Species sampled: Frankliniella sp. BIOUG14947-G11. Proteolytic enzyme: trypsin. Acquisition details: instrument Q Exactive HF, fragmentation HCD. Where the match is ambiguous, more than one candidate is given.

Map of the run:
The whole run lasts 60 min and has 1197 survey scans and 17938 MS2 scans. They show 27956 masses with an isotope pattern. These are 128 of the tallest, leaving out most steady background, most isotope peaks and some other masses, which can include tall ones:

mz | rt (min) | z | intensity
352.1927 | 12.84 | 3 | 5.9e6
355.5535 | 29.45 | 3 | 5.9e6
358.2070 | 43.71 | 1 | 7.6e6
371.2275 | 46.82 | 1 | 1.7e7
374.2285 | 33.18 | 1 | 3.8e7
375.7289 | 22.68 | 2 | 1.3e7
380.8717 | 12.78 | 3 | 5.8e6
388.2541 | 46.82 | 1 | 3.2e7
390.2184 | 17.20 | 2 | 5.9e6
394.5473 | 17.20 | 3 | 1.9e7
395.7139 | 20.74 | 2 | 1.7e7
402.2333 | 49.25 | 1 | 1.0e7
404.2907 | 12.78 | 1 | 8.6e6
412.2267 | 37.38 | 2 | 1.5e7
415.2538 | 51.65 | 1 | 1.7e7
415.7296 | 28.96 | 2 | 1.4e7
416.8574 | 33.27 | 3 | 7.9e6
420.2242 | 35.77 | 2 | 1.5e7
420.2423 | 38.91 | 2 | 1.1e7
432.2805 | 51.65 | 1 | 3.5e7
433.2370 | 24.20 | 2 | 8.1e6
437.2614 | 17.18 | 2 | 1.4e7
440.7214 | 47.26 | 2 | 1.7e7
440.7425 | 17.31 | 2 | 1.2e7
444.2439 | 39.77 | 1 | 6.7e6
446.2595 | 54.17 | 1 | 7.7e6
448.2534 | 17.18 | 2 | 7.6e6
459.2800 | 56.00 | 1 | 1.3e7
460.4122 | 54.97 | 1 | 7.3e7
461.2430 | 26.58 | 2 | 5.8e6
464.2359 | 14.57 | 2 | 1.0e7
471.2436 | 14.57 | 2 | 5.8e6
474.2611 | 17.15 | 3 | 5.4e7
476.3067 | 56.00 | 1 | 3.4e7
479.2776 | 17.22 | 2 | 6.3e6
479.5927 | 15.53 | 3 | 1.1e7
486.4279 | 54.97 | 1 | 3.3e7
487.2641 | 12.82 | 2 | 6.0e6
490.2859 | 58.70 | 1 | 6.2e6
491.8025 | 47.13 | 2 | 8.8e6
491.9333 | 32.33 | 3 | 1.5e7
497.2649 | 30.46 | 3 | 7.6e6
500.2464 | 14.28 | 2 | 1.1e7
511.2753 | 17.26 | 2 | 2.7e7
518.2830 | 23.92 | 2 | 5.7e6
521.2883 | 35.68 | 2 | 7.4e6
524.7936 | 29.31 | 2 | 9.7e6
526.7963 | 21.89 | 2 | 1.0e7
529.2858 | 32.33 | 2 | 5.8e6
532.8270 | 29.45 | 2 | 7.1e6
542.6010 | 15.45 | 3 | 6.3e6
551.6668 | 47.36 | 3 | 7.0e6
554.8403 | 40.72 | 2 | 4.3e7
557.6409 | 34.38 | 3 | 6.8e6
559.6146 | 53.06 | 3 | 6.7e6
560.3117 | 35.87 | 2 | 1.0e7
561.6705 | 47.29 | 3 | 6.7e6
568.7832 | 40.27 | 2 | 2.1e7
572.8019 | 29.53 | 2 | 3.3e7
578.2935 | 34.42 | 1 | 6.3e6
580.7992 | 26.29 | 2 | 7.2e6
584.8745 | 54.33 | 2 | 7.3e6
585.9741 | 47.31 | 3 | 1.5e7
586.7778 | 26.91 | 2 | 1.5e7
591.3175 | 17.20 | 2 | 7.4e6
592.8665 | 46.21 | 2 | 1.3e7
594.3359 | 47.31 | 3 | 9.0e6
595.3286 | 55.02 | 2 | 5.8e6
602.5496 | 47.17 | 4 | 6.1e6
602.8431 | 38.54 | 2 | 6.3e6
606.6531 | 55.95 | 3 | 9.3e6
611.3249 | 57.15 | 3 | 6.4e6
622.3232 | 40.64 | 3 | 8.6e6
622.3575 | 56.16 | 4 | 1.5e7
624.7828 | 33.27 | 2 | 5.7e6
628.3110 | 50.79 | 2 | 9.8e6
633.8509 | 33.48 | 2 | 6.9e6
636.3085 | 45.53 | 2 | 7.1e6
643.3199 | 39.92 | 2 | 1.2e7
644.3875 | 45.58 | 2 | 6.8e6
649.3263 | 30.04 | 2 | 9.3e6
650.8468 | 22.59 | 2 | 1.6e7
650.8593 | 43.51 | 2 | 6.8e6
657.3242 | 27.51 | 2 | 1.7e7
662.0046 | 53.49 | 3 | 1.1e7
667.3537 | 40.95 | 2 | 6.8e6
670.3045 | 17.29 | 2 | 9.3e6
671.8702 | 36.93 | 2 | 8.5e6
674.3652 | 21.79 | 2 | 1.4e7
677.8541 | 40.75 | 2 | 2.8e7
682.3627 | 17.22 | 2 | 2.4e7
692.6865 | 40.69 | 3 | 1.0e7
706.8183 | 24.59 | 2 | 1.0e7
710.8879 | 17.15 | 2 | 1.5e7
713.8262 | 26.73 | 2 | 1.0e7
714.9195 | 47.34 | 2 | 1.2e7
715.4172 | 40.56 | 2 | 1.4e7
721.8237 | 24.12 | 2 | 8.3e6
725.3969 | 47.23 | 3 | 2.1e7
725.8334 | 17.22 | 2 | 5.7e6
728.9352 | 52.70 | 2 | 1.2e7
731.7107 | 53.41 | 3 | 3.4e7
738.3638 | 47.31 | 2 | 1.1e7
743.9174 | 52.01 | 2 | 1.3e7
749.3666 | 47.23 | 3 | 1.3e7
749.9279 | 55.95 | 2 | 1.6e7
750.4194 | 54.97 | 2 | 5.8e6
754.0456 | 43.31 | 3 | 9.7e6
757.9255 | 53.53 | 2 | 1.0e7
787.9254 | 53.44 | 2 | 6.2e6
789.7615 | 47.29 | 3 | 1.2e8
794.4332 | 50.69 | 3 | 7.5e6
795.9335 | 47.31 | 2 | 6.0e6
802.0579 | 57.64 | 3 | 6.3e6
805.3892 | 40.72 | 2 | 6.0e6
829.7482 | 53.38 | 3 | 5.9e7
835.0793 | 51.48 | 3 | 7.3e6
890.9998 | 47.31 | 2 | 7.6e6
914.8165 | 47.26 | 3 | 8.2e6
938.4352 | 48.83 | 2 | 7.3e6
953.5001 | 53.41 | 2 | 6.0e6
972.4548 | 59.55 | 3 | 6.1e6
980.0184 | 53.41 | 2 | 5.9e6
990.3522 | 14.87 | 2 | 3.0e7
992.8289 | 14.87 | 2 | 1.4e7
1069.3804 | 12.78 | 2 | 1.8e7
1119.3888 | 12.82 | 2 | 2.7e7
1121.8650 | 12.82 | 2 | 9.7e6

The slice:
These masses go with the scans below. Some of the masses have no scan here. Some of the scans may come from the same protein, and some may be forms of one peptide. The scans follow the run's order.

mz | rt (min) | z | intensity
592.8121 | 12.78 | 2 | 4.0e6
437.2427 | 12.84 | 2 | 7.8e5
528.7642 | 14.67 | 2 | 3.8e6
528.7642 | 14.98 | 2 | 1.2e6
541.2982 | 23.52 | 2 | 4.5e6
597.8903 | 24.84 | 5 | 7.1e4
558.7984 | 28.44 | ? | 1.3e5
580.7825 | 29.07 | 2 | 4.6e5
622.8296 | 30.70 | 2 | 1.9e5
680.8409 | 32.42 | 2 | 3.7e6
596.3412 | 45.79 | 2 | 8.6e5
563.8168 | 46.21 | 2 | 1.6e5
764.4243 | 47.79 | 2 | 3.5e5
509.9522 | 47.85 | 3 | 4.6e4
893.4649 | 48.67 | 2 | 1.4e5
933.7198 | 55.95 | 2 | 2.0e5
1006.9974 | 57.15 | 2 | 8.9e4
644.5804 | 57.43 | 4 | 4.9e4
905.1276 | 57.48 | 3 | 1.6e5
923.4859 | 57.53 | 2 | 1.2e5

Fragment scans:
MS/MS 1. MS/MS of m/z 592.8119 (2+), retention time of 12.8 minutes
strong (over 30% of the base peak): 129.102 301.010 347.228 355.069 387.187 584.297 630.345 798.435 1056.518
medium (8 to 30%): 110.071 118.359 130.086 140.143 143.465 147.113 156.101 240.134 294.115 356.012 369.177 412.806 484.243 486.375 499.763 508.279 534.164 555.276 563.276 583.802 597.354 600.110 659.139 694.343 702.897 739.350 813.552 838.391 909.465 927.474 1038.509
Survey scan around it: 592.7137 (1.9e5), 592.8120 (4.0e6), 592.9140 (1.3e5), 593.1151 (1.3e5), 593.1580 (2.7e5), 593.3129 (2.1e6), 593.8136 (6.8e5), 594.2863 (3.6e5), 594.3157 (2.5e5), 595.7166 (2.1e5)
Peptide: KEEPAPGEK[+72.0211]K [0.90]
Annotated peaks: 147.113 = y1 | 347.228 = y2 | 630.345 = y5 | 798.435 = y7 | 927.474 = y8 | 1056.518 = y9 | 387.187 = b3 | 484.243 = b4 | 555.276 = b5 | 838.391 = b8 | 1038.509 = b9 | 129.102 = y1-H2O | 130.086 = y1-NH3 | 909.465 = y8-H2O | 240.134 = b2-H2O | 369.177 = b3-H2O | 583.802 = p-H2O++ | 584.297 = p-NH3++

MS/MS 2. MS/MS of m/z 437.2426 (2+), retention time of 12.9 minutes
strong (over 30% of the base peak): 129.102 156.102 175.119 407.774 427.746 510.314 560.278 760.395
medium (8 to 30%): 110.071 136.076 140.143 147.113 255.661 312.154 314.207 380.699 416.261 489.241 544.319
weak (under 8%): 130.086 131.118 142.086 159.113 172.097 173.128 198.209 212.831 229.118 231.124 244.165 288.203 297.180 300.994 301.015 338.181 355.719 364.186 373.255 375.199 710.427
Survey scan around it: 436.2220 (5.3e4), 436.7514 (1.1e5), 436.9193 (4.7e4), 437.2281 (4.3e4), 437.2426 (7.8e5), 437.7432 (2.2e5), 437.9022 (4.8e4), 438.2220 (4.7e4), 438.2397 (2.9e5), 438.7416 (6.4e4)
Peptide: LK[+72.0211]ANAER [0.90]
Annotated peaks: 175.119 = y1 | 375.199 = y3 | 489.241 = y4 | 560.278 = y5 | 760.395 = y6 | 380.699 = y6++ | 314.207 = b2 | 297.180 = b2-NH3

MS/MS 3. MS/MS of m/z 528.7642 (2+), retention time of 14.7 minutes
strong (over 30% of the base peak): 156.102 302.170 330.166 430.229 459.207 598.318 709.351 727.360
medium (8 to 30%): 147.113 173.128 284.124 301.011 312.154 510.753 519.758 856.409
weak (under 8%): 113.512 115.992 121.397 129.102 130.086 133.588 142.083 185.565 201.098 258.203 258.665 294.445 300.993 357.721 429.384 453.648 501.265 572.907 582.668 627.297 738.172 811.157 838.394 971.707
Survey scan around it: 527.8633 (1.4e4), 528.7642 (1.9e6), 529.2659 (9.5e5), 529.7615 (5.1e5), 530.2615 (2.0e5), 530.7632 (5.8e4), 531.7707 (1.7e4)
Peptide: K[+72.0211]EEPAPGEK [0.75]
Annotated peaks: 147.113 = y1 | 430.229 = y4 | 501.265 = y5 | 598.318 = y6 | 727.360 = y7 | 856.409 = y8 | 330.166 = b2 | 459.207 = b3 | 627.297 = b5 | 129.102 = y1-H2O | 130.086 = y1-NH3 | 709.351 = y7-H2O | 838.394 = y8-H2O | 312.154 = b2-H2O | 173.128 = a1 | 302.170 = a2 | 519.758 = p-H2O++ | 284.124 = int(PGE)

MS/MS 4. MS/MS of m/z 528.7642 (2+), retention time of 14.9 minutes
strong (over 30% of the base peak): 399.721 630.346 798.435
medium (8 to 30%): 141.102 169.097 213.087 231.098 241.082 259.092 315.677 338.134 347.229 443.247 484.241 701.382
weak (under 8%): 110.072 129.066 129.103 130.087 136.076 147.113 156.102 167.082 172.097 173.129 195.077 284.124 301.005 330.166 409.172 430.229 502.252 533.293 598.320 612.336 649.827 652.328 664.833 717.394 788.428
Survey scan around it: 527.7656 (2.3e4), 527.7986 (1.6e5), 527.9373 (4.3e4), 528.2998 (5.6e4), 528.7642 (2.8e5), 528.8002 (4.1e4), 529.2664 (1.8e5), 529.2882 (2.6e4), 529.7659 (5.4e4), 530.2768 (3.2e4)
Against scan 1, this peptide measures about 128.10 Da lighter. The peaks in common include that scan's y1, y2, y5 and y7. Moved by the same mass: that scan's b3 to 259.092 (b2 here).
Peptide: EEPAPGEK[+72.0211]K [0.90]
Annotated peaks: 147.113 = y1 | 347.229 = y2 | 533.293 = y4 | 630.346 = y5 | 315.677 = y5++ | 701.382 = y6 | 798.435 = y7 | 399.721 = y7++ | 259.092 = b2 | 129.103 = y1-H2O | 130.087 = y1-NH3 | 612.336 = y5-H2O | 241.082 = b2-H2O | 338.134 = b3-H2O | 409.172 = b4-H2O | 231.098 = a2 | 141.102 = int(PA-CO) | 169.097 = int(PA) | 284.124 = int(PGE) | 330.166 = int(EK[+72.0211]) | 484.241 = int(PGEK[+72.0211]) | 652.328 = int(PAPGEK[+72.0211])

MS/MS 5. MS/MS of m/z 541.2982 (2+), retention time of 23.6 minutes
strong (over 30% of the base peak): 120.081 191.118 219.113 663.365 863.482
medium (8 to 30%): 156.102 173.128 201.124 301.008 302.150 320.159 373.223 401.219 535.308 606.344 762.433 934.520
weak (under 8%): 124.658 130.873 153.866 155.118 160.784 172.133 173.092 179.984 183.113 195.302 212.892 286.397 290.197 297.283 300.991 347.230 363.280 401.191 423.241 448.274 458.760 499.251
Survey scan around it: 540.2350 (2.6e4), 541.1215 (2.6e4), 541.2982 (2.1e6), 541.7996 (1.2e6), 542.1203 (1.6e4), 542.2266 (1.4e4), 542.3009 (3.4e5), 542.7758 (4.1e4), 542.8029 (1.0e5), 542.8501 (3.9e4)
Peptide: FATVGASTK[+72.0211]K [0.75]; alternatively FATVGASTKK[+72.0211] [0.10]
Same sequence; the site is what is uncertain.
Annotated peaks for the leading candidate: 347.230 = y2 | 448.274 = y3 | 535.308 = y4 | 606.344 = y5 | 663.365 = y6 | 762.433 = y7 | 863.482 = y8 | 934.520 = y9 | 219.113 = b2 | 320.159 = b3 | 423.241 = y8-H2O++ | 458.760 = y9-H2O++ | 302.150 = b3-H2O | 401.219 = b4-H2O | 191.118 = a2 | 173.092 = int(AT) | 173.128 = int(TV-CO) | 183.113 = int(TV-H2O) | 201.124 = int(TV) | 120.081 = imm. F

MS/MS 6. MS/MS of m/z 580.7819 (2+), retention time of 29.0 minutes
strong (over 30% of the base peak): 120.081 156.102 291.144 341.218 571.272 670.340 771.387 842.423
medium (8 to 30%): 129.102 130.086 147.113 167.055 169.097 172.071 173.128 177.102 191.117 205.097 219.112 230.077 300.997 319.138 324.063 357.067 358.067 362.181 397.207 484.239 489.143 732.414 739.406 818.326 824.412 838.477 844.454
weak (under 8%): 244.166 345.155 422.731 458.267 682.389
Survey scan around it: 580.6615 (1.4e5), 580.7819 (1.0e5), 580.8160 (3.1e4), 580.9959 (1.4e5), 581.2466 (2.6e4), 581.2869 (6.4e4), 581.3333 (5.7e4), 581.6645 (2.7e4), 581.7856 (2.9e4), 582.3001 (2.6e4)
Peptide: GGGFATVSSSYK [0.99]
Annotated peaks: 147.113 = y1 | 397.207 = y3 | 484.239 = y4 | 571.272 = y5 | 670.340 = y6 | 771.387 = y7 | 842.423 = y8 | 172.071 = b3 | 319.138 = b4 | 129.102 = y1-H2O | 130.086 = y1-NH3 | 824.412 = y8-H2O | 291.144 = a4 | 177.102 = int(GF-CO) | 191.117 = int(FA-CO) | 205.097 = int(GF) | 219.112 = int(FA) | 120.081 = imm. F

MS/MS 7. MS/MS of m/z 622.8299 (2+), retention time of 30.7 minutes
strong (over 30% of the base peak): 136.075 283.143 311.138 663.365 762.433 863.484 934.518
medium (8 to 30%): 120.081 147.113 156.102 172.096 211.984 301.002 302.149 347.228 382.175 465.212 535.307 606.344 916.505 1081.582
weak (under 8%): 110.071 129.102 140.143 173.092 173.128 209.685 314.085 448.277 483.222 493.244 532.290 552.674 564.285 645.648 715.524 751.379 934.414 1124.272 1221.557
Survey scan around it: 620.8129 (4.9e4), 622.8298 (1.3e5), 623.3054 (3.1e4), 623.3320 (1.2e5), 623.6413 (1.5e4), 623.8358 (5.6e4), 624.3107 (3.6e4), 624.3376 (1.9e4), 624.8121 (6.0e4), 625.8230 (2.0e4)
Peptide: YFATVGASTK[+72.0211]K [0.90]
Annotated peaks: 147.113 = y1 | 347.228 = y2 | 448.277 = y3 | 535.307 = y4 | 606.344 = y5 | 663.365 = y6 | 762.433 = y7 | 863.484 = y8 | 934.518 = y9 | 1081.582 = y10 | 311.138 = b2 | 382.175 = b3 | 483.222 = b4 | 129.102 = y1-H2O | 916.505 = y9-H2O | 532.290 = y10-H2O++ | 465.212 = b4-H2O | 564.285 = b5-H2O | 283.143 = a2 | 173.092 = int(AT) | 120.081 = imm. F | 136.075 = imm. Y

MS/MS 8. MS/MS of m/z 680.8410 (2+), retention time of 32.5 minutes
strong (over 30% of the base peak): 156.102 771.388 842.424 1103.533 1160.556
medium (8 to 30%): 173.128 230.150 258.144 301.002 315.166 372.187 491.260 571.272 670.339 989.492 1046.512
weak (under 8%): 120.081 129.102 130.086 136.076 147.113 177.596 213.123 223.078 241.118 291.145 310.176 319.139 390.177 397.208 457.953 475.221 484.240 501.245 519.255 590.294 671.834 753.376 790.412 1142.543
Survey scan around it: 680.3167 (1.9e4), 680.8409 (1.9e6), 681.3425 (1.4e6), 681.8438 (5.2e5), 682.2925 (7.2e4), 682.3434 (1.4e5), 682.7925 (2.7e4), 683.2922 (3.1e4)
Compared with scan 6, the neutral mass is about 200.12 Da heavier. The peaks in common include that scan's y1, y3, y4, y5, y6, y7 and y8. Shifted by that mass: that scan's b3 to 372.187 (b4 here), b4 to 519.255 (b5 here).
Peptide: K[+72.0211]GGGFATVSSSYK [0.90]
Annotated peaks: 147.113 = y1 | 310.176 = y2 | 397.208 = y3 | 484.240 = y4 | 571.272 = y5 | 670.339 = y6 | 771.388 = y7 | 842.424 = y8 | 989.492 = y9 | 1046.512 = y10 | 1103.533 = y11 | 1160.556 = y12 | 258.144 = b2 | 315.166 = b3 | 372.187 = b4 | 519.255 = b5 | 590.294 = b6 | 790.412 = b8 | 129.102 = y1-H2O | 130.086 = y1-NH3 | 753.376 = y7-H2O | 1142.543 = y12-H2O | 241.118 = b2-NH3 | 501.245 = b5-H2O | 173.128 = a1 | 230.150 = a2 | 491.260 = a5 | 671.834 = p-H2O++ | 319.139 = int(GGGF) | 120.081 = imm. F | 136.076 = imm. Y

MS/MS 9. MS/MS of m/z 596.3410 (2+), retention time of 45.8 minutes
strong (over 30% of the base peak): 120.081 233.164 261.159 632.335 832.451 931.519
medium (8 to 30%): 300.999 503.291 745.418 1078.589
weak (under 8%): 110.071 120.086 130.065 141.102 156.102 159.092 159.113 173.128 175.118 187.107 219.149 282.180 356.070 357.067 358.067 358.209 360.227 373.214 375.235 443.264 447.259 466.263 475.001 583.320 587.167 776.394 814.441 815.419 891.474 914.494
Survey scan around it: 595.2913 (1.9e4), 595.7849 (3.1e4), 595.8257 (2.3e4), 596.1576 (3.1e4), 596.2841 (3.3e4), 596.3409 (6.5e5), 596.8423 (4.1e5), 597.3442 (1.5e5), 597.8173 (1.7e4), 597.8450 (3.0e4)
Peptide: LFVSLEQK[+72.0211]R [0.90]
Annotated peaks: 175.118 = y1 | 375.235 = y2 | 503.291 = y3 | 632.335 = y4 | 745.418 = y5 | 373.214 = y5++ | 832.451 = y6 | 931.519 = y7 | 466.263 = y7++ | 1078.589 = y8 | 261.159 = b2 | 360.227 = b3 | 447.259 = b4 | 358.209 = y2-NH3 | 814.441 = y6-H2O | 815.419 = y6-NH3 | 914.494 = y7-NH3 | 233.164 = a2 | 159.113 = int(VS-CO) | 187.107 = int(VS) | 120.081 = imm. F

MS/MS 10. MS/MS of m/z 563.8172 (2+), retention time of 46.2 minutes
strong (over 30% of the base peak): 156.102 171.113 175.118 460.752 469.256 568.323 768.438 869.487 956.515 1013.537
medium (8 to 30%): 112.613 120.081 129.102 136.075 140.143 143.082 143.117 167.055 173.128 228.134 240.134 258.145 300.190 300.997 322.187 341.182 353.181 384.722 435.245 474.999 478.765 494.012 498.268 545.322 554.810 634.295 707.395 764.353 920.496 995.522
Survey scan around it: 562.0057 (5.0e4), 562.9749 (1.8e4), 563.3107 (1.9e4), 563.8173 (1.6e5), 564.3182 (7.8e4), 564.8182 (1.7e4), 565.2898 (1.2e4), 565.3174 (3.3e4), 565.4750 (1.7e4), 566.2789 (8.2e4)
Peptide: LGSTK[+72.0211]VFFR [0.90]
Annotated peaks: 175.118 = y1 | 322.187 = y2 | 469.256 = y3 | 568.323 = y4 | 768.438 = y5 | 384.722 = y5++ | 869.487 = y6 | 435.245 = y6++ | 956.515 = y7 | 478.765 = y7++ | 1013.537 = y8 | 171.113 = b2 | 258.145 = b3 | 995.522 = y8-H2O | 498.268 = y8-H2O++ | 240.134 = b3-H2O | 341.182 = b4-H2O | 143.117 = a2 | 554.810 = p-H2O++ | 300.190 = int(K[+72.0211]V) | 120.081 = imm. F

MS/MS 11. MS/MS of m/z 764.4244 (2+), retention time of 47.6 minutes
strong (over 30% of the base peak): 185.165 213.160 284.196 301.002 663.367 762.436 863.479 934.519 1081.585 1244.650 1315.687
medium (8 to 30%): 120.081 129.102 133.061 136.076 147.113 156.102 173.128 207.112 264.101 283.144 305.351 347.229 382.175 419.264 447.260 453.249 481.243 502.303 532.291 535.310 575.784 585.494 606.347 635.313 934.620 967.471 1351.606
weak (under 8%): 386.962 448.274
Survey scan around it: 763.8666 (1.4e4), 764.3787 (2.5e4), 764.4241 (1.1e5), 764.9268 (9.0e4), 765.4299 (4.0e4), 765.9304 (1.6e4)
Compared with scan 7, this peptide measures about 283.19 Da heavier. The peaks in common include that scan's y3, y4, y5, y6, y7, y8, y9 and y10.
Peptide: VIAYFATVGASTK[+72.0211]K [0.90]
Annotated peaks: 147.113 = y1 | 347.229 = y2 | 448.274 = y3 | 535.310 = y4 | 606.347 = y5 | 663.367 = y6 | 762.436 = y7 | 863.479 = y8 | 934.519 = y9 | 1081.585 = y10 | 1244.650 = y11 | 1315.687 = y12 | 213.160 = b2 | 284.196 = b3 | 447.260 = b4 | 129.102 = y1-H2O | 532.291 = y10-H2O++ | 185.165 = a2 | 419.264 = a4 | 382.175 = int(AYF) | 120.081 = imm. F | 136.076 = imm. Y

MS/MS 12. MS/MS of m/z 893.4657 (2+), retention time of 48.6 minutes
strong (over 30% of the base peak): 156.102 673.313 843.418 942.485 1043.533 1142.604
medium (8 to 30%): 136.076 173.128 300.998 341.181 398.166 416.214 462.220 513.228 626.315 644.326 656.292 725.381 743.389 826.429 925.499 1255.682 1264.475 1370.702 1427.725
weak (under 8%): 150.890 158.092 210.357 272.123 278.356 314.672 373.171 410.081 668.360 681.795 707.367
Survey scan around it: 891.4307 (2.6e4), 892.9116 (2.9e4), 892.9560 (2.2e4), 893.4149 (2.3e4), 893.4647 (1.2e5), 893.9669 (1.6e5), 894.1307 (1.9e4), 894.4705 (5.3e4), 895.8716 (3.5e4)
Peptide: GTK[+72.0211]GDLVTVGLPNGEEK [0.90]
Annotated peaks: 462.220 = y4 | 673.313 = y6 | 843.418 = y8 | 942.485 = y9 | 1043.533 = y10 | 1142.604 = y11 | 1255.682 = y12 | 1370.702 = y13 | 1427.725 = y14 | 416.214 = b4 | 644.326 = b6 | 743.389 = b7 | 656.292 = y6-NH3 | 341.181 = b3-H2O | 513.228 = b5-H2O | 626.315 = b6-H2O | 725.381 = b7-H2O | 826.429 = b8-H2O | 925.499 = b9-H2O | 373.171 = int(K[+72.0211]GD) | 398.166 = int(PNGE)

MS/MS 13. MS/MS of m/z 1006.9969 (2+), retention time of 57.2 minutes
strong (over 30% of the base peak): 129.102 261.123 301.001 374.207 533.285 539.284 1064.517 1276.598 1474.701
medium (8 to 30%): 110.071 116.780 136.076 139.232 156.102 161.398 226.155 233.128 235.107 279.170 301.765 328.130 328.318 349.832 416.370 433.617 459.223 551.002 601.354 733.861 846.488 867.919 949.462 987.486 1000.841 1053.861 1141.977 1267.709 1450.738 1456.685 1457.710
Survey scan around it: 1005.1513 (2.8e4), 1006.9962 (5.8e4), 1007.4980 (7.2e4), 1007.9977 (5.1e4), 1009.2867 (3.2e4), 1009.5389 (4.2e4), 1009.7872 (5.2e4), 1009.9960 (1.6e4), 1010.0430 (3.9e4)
Peptide: PKPAPK[+72.0211]EEDPDPTPYLF [0.40]
Annotated peaks: 279.170 = y2 | 539.284 = y4 | 949.462 = y8 | 226.155 = b2 | 1064.517 = b9 | 1276.598 = b11 | 1474.701 = b13 | 867.919 = b15++ | 1456.685 = b13-H2O | 374.207 = int(PYL) | 459.223 = int(PTPY) | 136.076 = imm. Y

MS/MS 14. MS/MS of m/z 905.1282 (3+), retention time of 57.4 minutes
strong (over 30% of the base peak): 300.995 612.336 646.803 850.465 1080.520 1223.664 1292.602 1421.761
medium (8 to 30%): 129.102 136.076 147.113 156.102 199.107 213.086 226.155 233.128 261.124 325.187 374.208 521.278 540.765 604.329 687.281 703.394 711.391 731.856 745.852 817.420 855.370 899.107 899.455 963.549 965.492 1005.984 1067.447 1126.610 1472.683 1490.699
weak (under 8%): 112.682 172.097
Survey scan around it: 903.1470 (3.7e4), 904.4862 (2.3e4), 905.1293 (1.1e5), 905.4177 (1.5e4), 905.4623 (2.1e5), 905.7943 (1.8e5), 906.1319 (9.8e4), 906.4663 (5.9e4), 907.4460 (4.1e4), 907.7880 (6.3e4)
Peptide: PKPAPK[+86.0368]EEDPDPTPYLFVSLEQK selected as M+2 [0.40]
Annotated peaks: 147.113 = y1 | 604.329 = y5 | 703.394 = y6 | 850.465 = y7 | 963.549 = y8 | 1126.610 = y9 | 1223.664 = y10 | 612.336 = y10++ | 1421.761 = y12 | 711.391 = y12++ | 817.420 = y14++ | 226.155 = b2 | 129.102 = y1-H2O | 199.107 = int(PT) | 213.086 = int(DP) | 233.128 = int(PY-CO) | 261.124 = int(PY) | 374.208 = int(PYL) | 521.278 = int(PYLF) | 136.076 = imm. Y

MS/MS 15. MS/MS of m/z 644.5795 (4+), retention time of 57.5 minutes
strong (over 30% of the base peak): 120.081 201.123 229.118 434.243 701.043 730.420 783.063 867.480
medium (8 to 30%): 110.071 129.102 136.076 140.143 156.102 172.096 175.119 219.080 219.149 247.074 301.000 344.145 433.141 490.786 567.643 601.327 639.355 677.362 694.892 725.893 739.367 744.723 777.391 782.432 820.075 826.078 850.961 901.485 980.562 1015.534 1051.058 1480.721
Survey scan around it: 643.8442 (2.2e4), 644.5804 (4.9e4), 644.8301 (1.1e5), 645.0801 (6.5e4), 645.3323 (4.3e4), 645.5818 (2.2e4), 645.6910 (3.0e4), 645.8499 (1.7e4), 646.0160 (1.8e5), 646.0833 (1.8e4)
Peptide: VEDMADLTHLNDAAVLHNLK[+72.0211]QR [0.75]
Annotated peaks: 175.119 = y1 | 730.420 = y5 | 867.480 = y6 | 434.243 = y6++ | 980.562 = y7 | 490.786 = y7++ | 725.893 = y12++ | 782.432 = y13++ | 850.961 = y14++ | 567.643 = y14+++ | 901.485 = y15++ | 601.327 = y15+++ | 1015.534 = y17++ | 677.362 = y17+++ | 1051.058 = y18++ | 701.043 = y18+++ | 744.723 = y19+++ | 783.063 = y20+++ | 826.078 = y21+++ | 229.118 = b2 | 344.145 = b3 | 201.123 = a2 | 219.080 = int(DM-CO) | 247.074 = int(DM) | 433.141 = int(DMAD) | 110.071 = imm. H

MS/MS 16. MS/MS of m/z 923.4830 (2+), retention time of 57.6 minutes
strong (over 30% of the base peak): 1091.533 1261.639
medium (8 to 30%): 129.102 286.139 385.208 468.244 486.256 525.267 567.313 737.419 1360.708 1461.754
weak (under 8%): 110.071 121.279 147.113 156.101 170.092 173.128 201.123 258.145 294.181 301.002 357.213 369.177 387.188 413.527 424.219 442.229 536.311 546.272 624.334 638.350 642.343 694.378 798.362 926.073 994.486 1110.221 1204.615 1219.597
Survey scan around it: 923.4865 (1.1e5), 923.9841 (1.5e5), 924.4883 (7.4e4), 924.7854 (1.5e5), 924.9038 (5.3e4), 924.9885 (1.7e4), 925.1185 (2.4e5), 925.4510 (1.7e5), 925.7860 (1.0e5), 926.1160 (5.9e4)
Peptide: GDLVTVGLPNGEEK[+72.0211]AFK [0.90]
Annotated peaks: 147.113 = y1 | 294.181 = y2 | 694.378 = y5 | 994.486 = y8 | 1091.533 = y9 | 546.272 = y9++ | 1204.615 = y10 | 1261.639 = y11 | 1360.708 = y12 | 1461.754 = y13 | 286.139 = b3 | 385.208 = b4 | 486.256 = b5 | 642.343 = b7 | 129.102 = y1-H2O | 468.244 = b5-H2O | 567.313 = b6-H2O | 624.334 = b7-H2O | 737.419 = b8-H2O | 258.145 = a3 | 357.213 = a4 | 173.128 = int(VT-CO) | 201.123 = int(VT)

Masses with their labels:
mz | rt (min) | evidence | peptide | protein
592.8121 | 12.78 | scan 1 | KEEPAPGEK[+72.0211]K | Myosin heavy chain, muscle isoform X3 (A0A9C6X1S5)
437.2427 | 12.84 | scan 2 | LK[+72.0211]ANAER | a variant or close relative of Myosin heavy chain, muscle isoform X3 (A0A9C6X1S5)
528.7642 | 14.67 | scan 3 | K[+72.0211]EEPAPGEK (uncertain) | Myosin heavy chain, muscle isoform X3 (A0A9C6X1S5), if the peptide is right
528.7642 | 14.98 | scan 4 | EEPAPGEK[+72.0211]K | Myosin heavy chain, muscle isoform X3 (A0A9C6X1S5)
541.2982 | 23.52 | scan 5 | FATVGASTK[+72.0211]K (site uncertain) | Myosin heavy chain, muscle isoform X3 (A0A9C6X1S5)
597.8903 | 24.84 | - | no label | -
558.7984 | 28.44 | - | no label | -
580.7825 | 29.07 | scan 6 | GGGFATVSSSYK | a variant or close relative of Myosin heavy chain, muscle isoform X3 (A0A9C6X1S5)
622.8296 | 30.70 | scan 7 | YFATVGASTK[+72.0211]K | Myosin heavy chain, muscle isoform X3 (A0A9C6X1S5)
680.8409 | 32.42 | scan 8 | K[+72.0211]GGGFATVSSSYK | a variant or close relative of Myosin heavy chain, muscle isoform X3 (A0A9C6X1S5)
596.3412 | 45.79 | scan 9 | LFVSLEQK[+72.0211]R | Myosin heavy chain, muscle isoform X3 (A0A9C6X1S5)
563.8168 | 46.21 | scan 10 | LGSTK[+72.0211]VFFR | a variant or close relative of Myosin heavy chain, muscle isoform X3 (A0A9C6X1S5)
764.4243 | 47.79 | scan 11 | VIAYFATVGASTK[+72.0211]K | Myosin heavy chain, muscle isoform X3 (A0A9C6X1S5)
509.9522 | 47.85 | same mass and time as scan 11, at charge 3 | VIAYFATVGASTK[+72.0211]K | Myosin heavy chain, muscle isoform X3 (A0A9C6X1S5)
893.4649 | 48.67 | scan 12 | GTK[+72.0211]GDLVTVGLPNGEEK | Myosin heavy chain, muscle isoform X3 (A0A9C6X1S5)
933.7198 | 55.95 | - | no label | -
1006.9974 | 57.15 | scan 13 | PKPAPK[+72.0211]EEDPDPTPYLF (only a guess) | Myosin heavy chain, muscle isoform X3 (A0A9C6X1S5), if the peptide is right
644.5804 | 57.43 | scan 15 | VEDMADLTHLNDAAVLHNLK[+72.0211]QR (uncertain) | a variant or close relative of Myosin heavy chain, muscle isoform X3 (A0A9C6X1S5), if the peptide is right
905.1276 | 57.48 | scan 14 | PKPAPK[+86.0368]EEDPDPTPYLFVSLEQK selected as M+2 (only a guess) | Myosin heavy chain, muscle isoform X3 (A0A9C6X1S5), if the peptide is right
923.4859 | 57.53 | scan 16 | GDLVTVGLPNGEEK[+72.0211]AFK | Myosin heavy chain, muscle isoform X3 (A0A9C6X1S5)

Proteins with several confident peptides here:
- Scans 1, 2, 4, 5, 6, 7, 8, 9, 10, 11, 12 and 16: 12 peptides of Myosin heavy chain, muscle isoform X3 (LOC113201709, A0A9C6X1S5, Frankliniella occidentalis) or of its close relatives. Scans 3, 13, 14 and 15 may belong here too.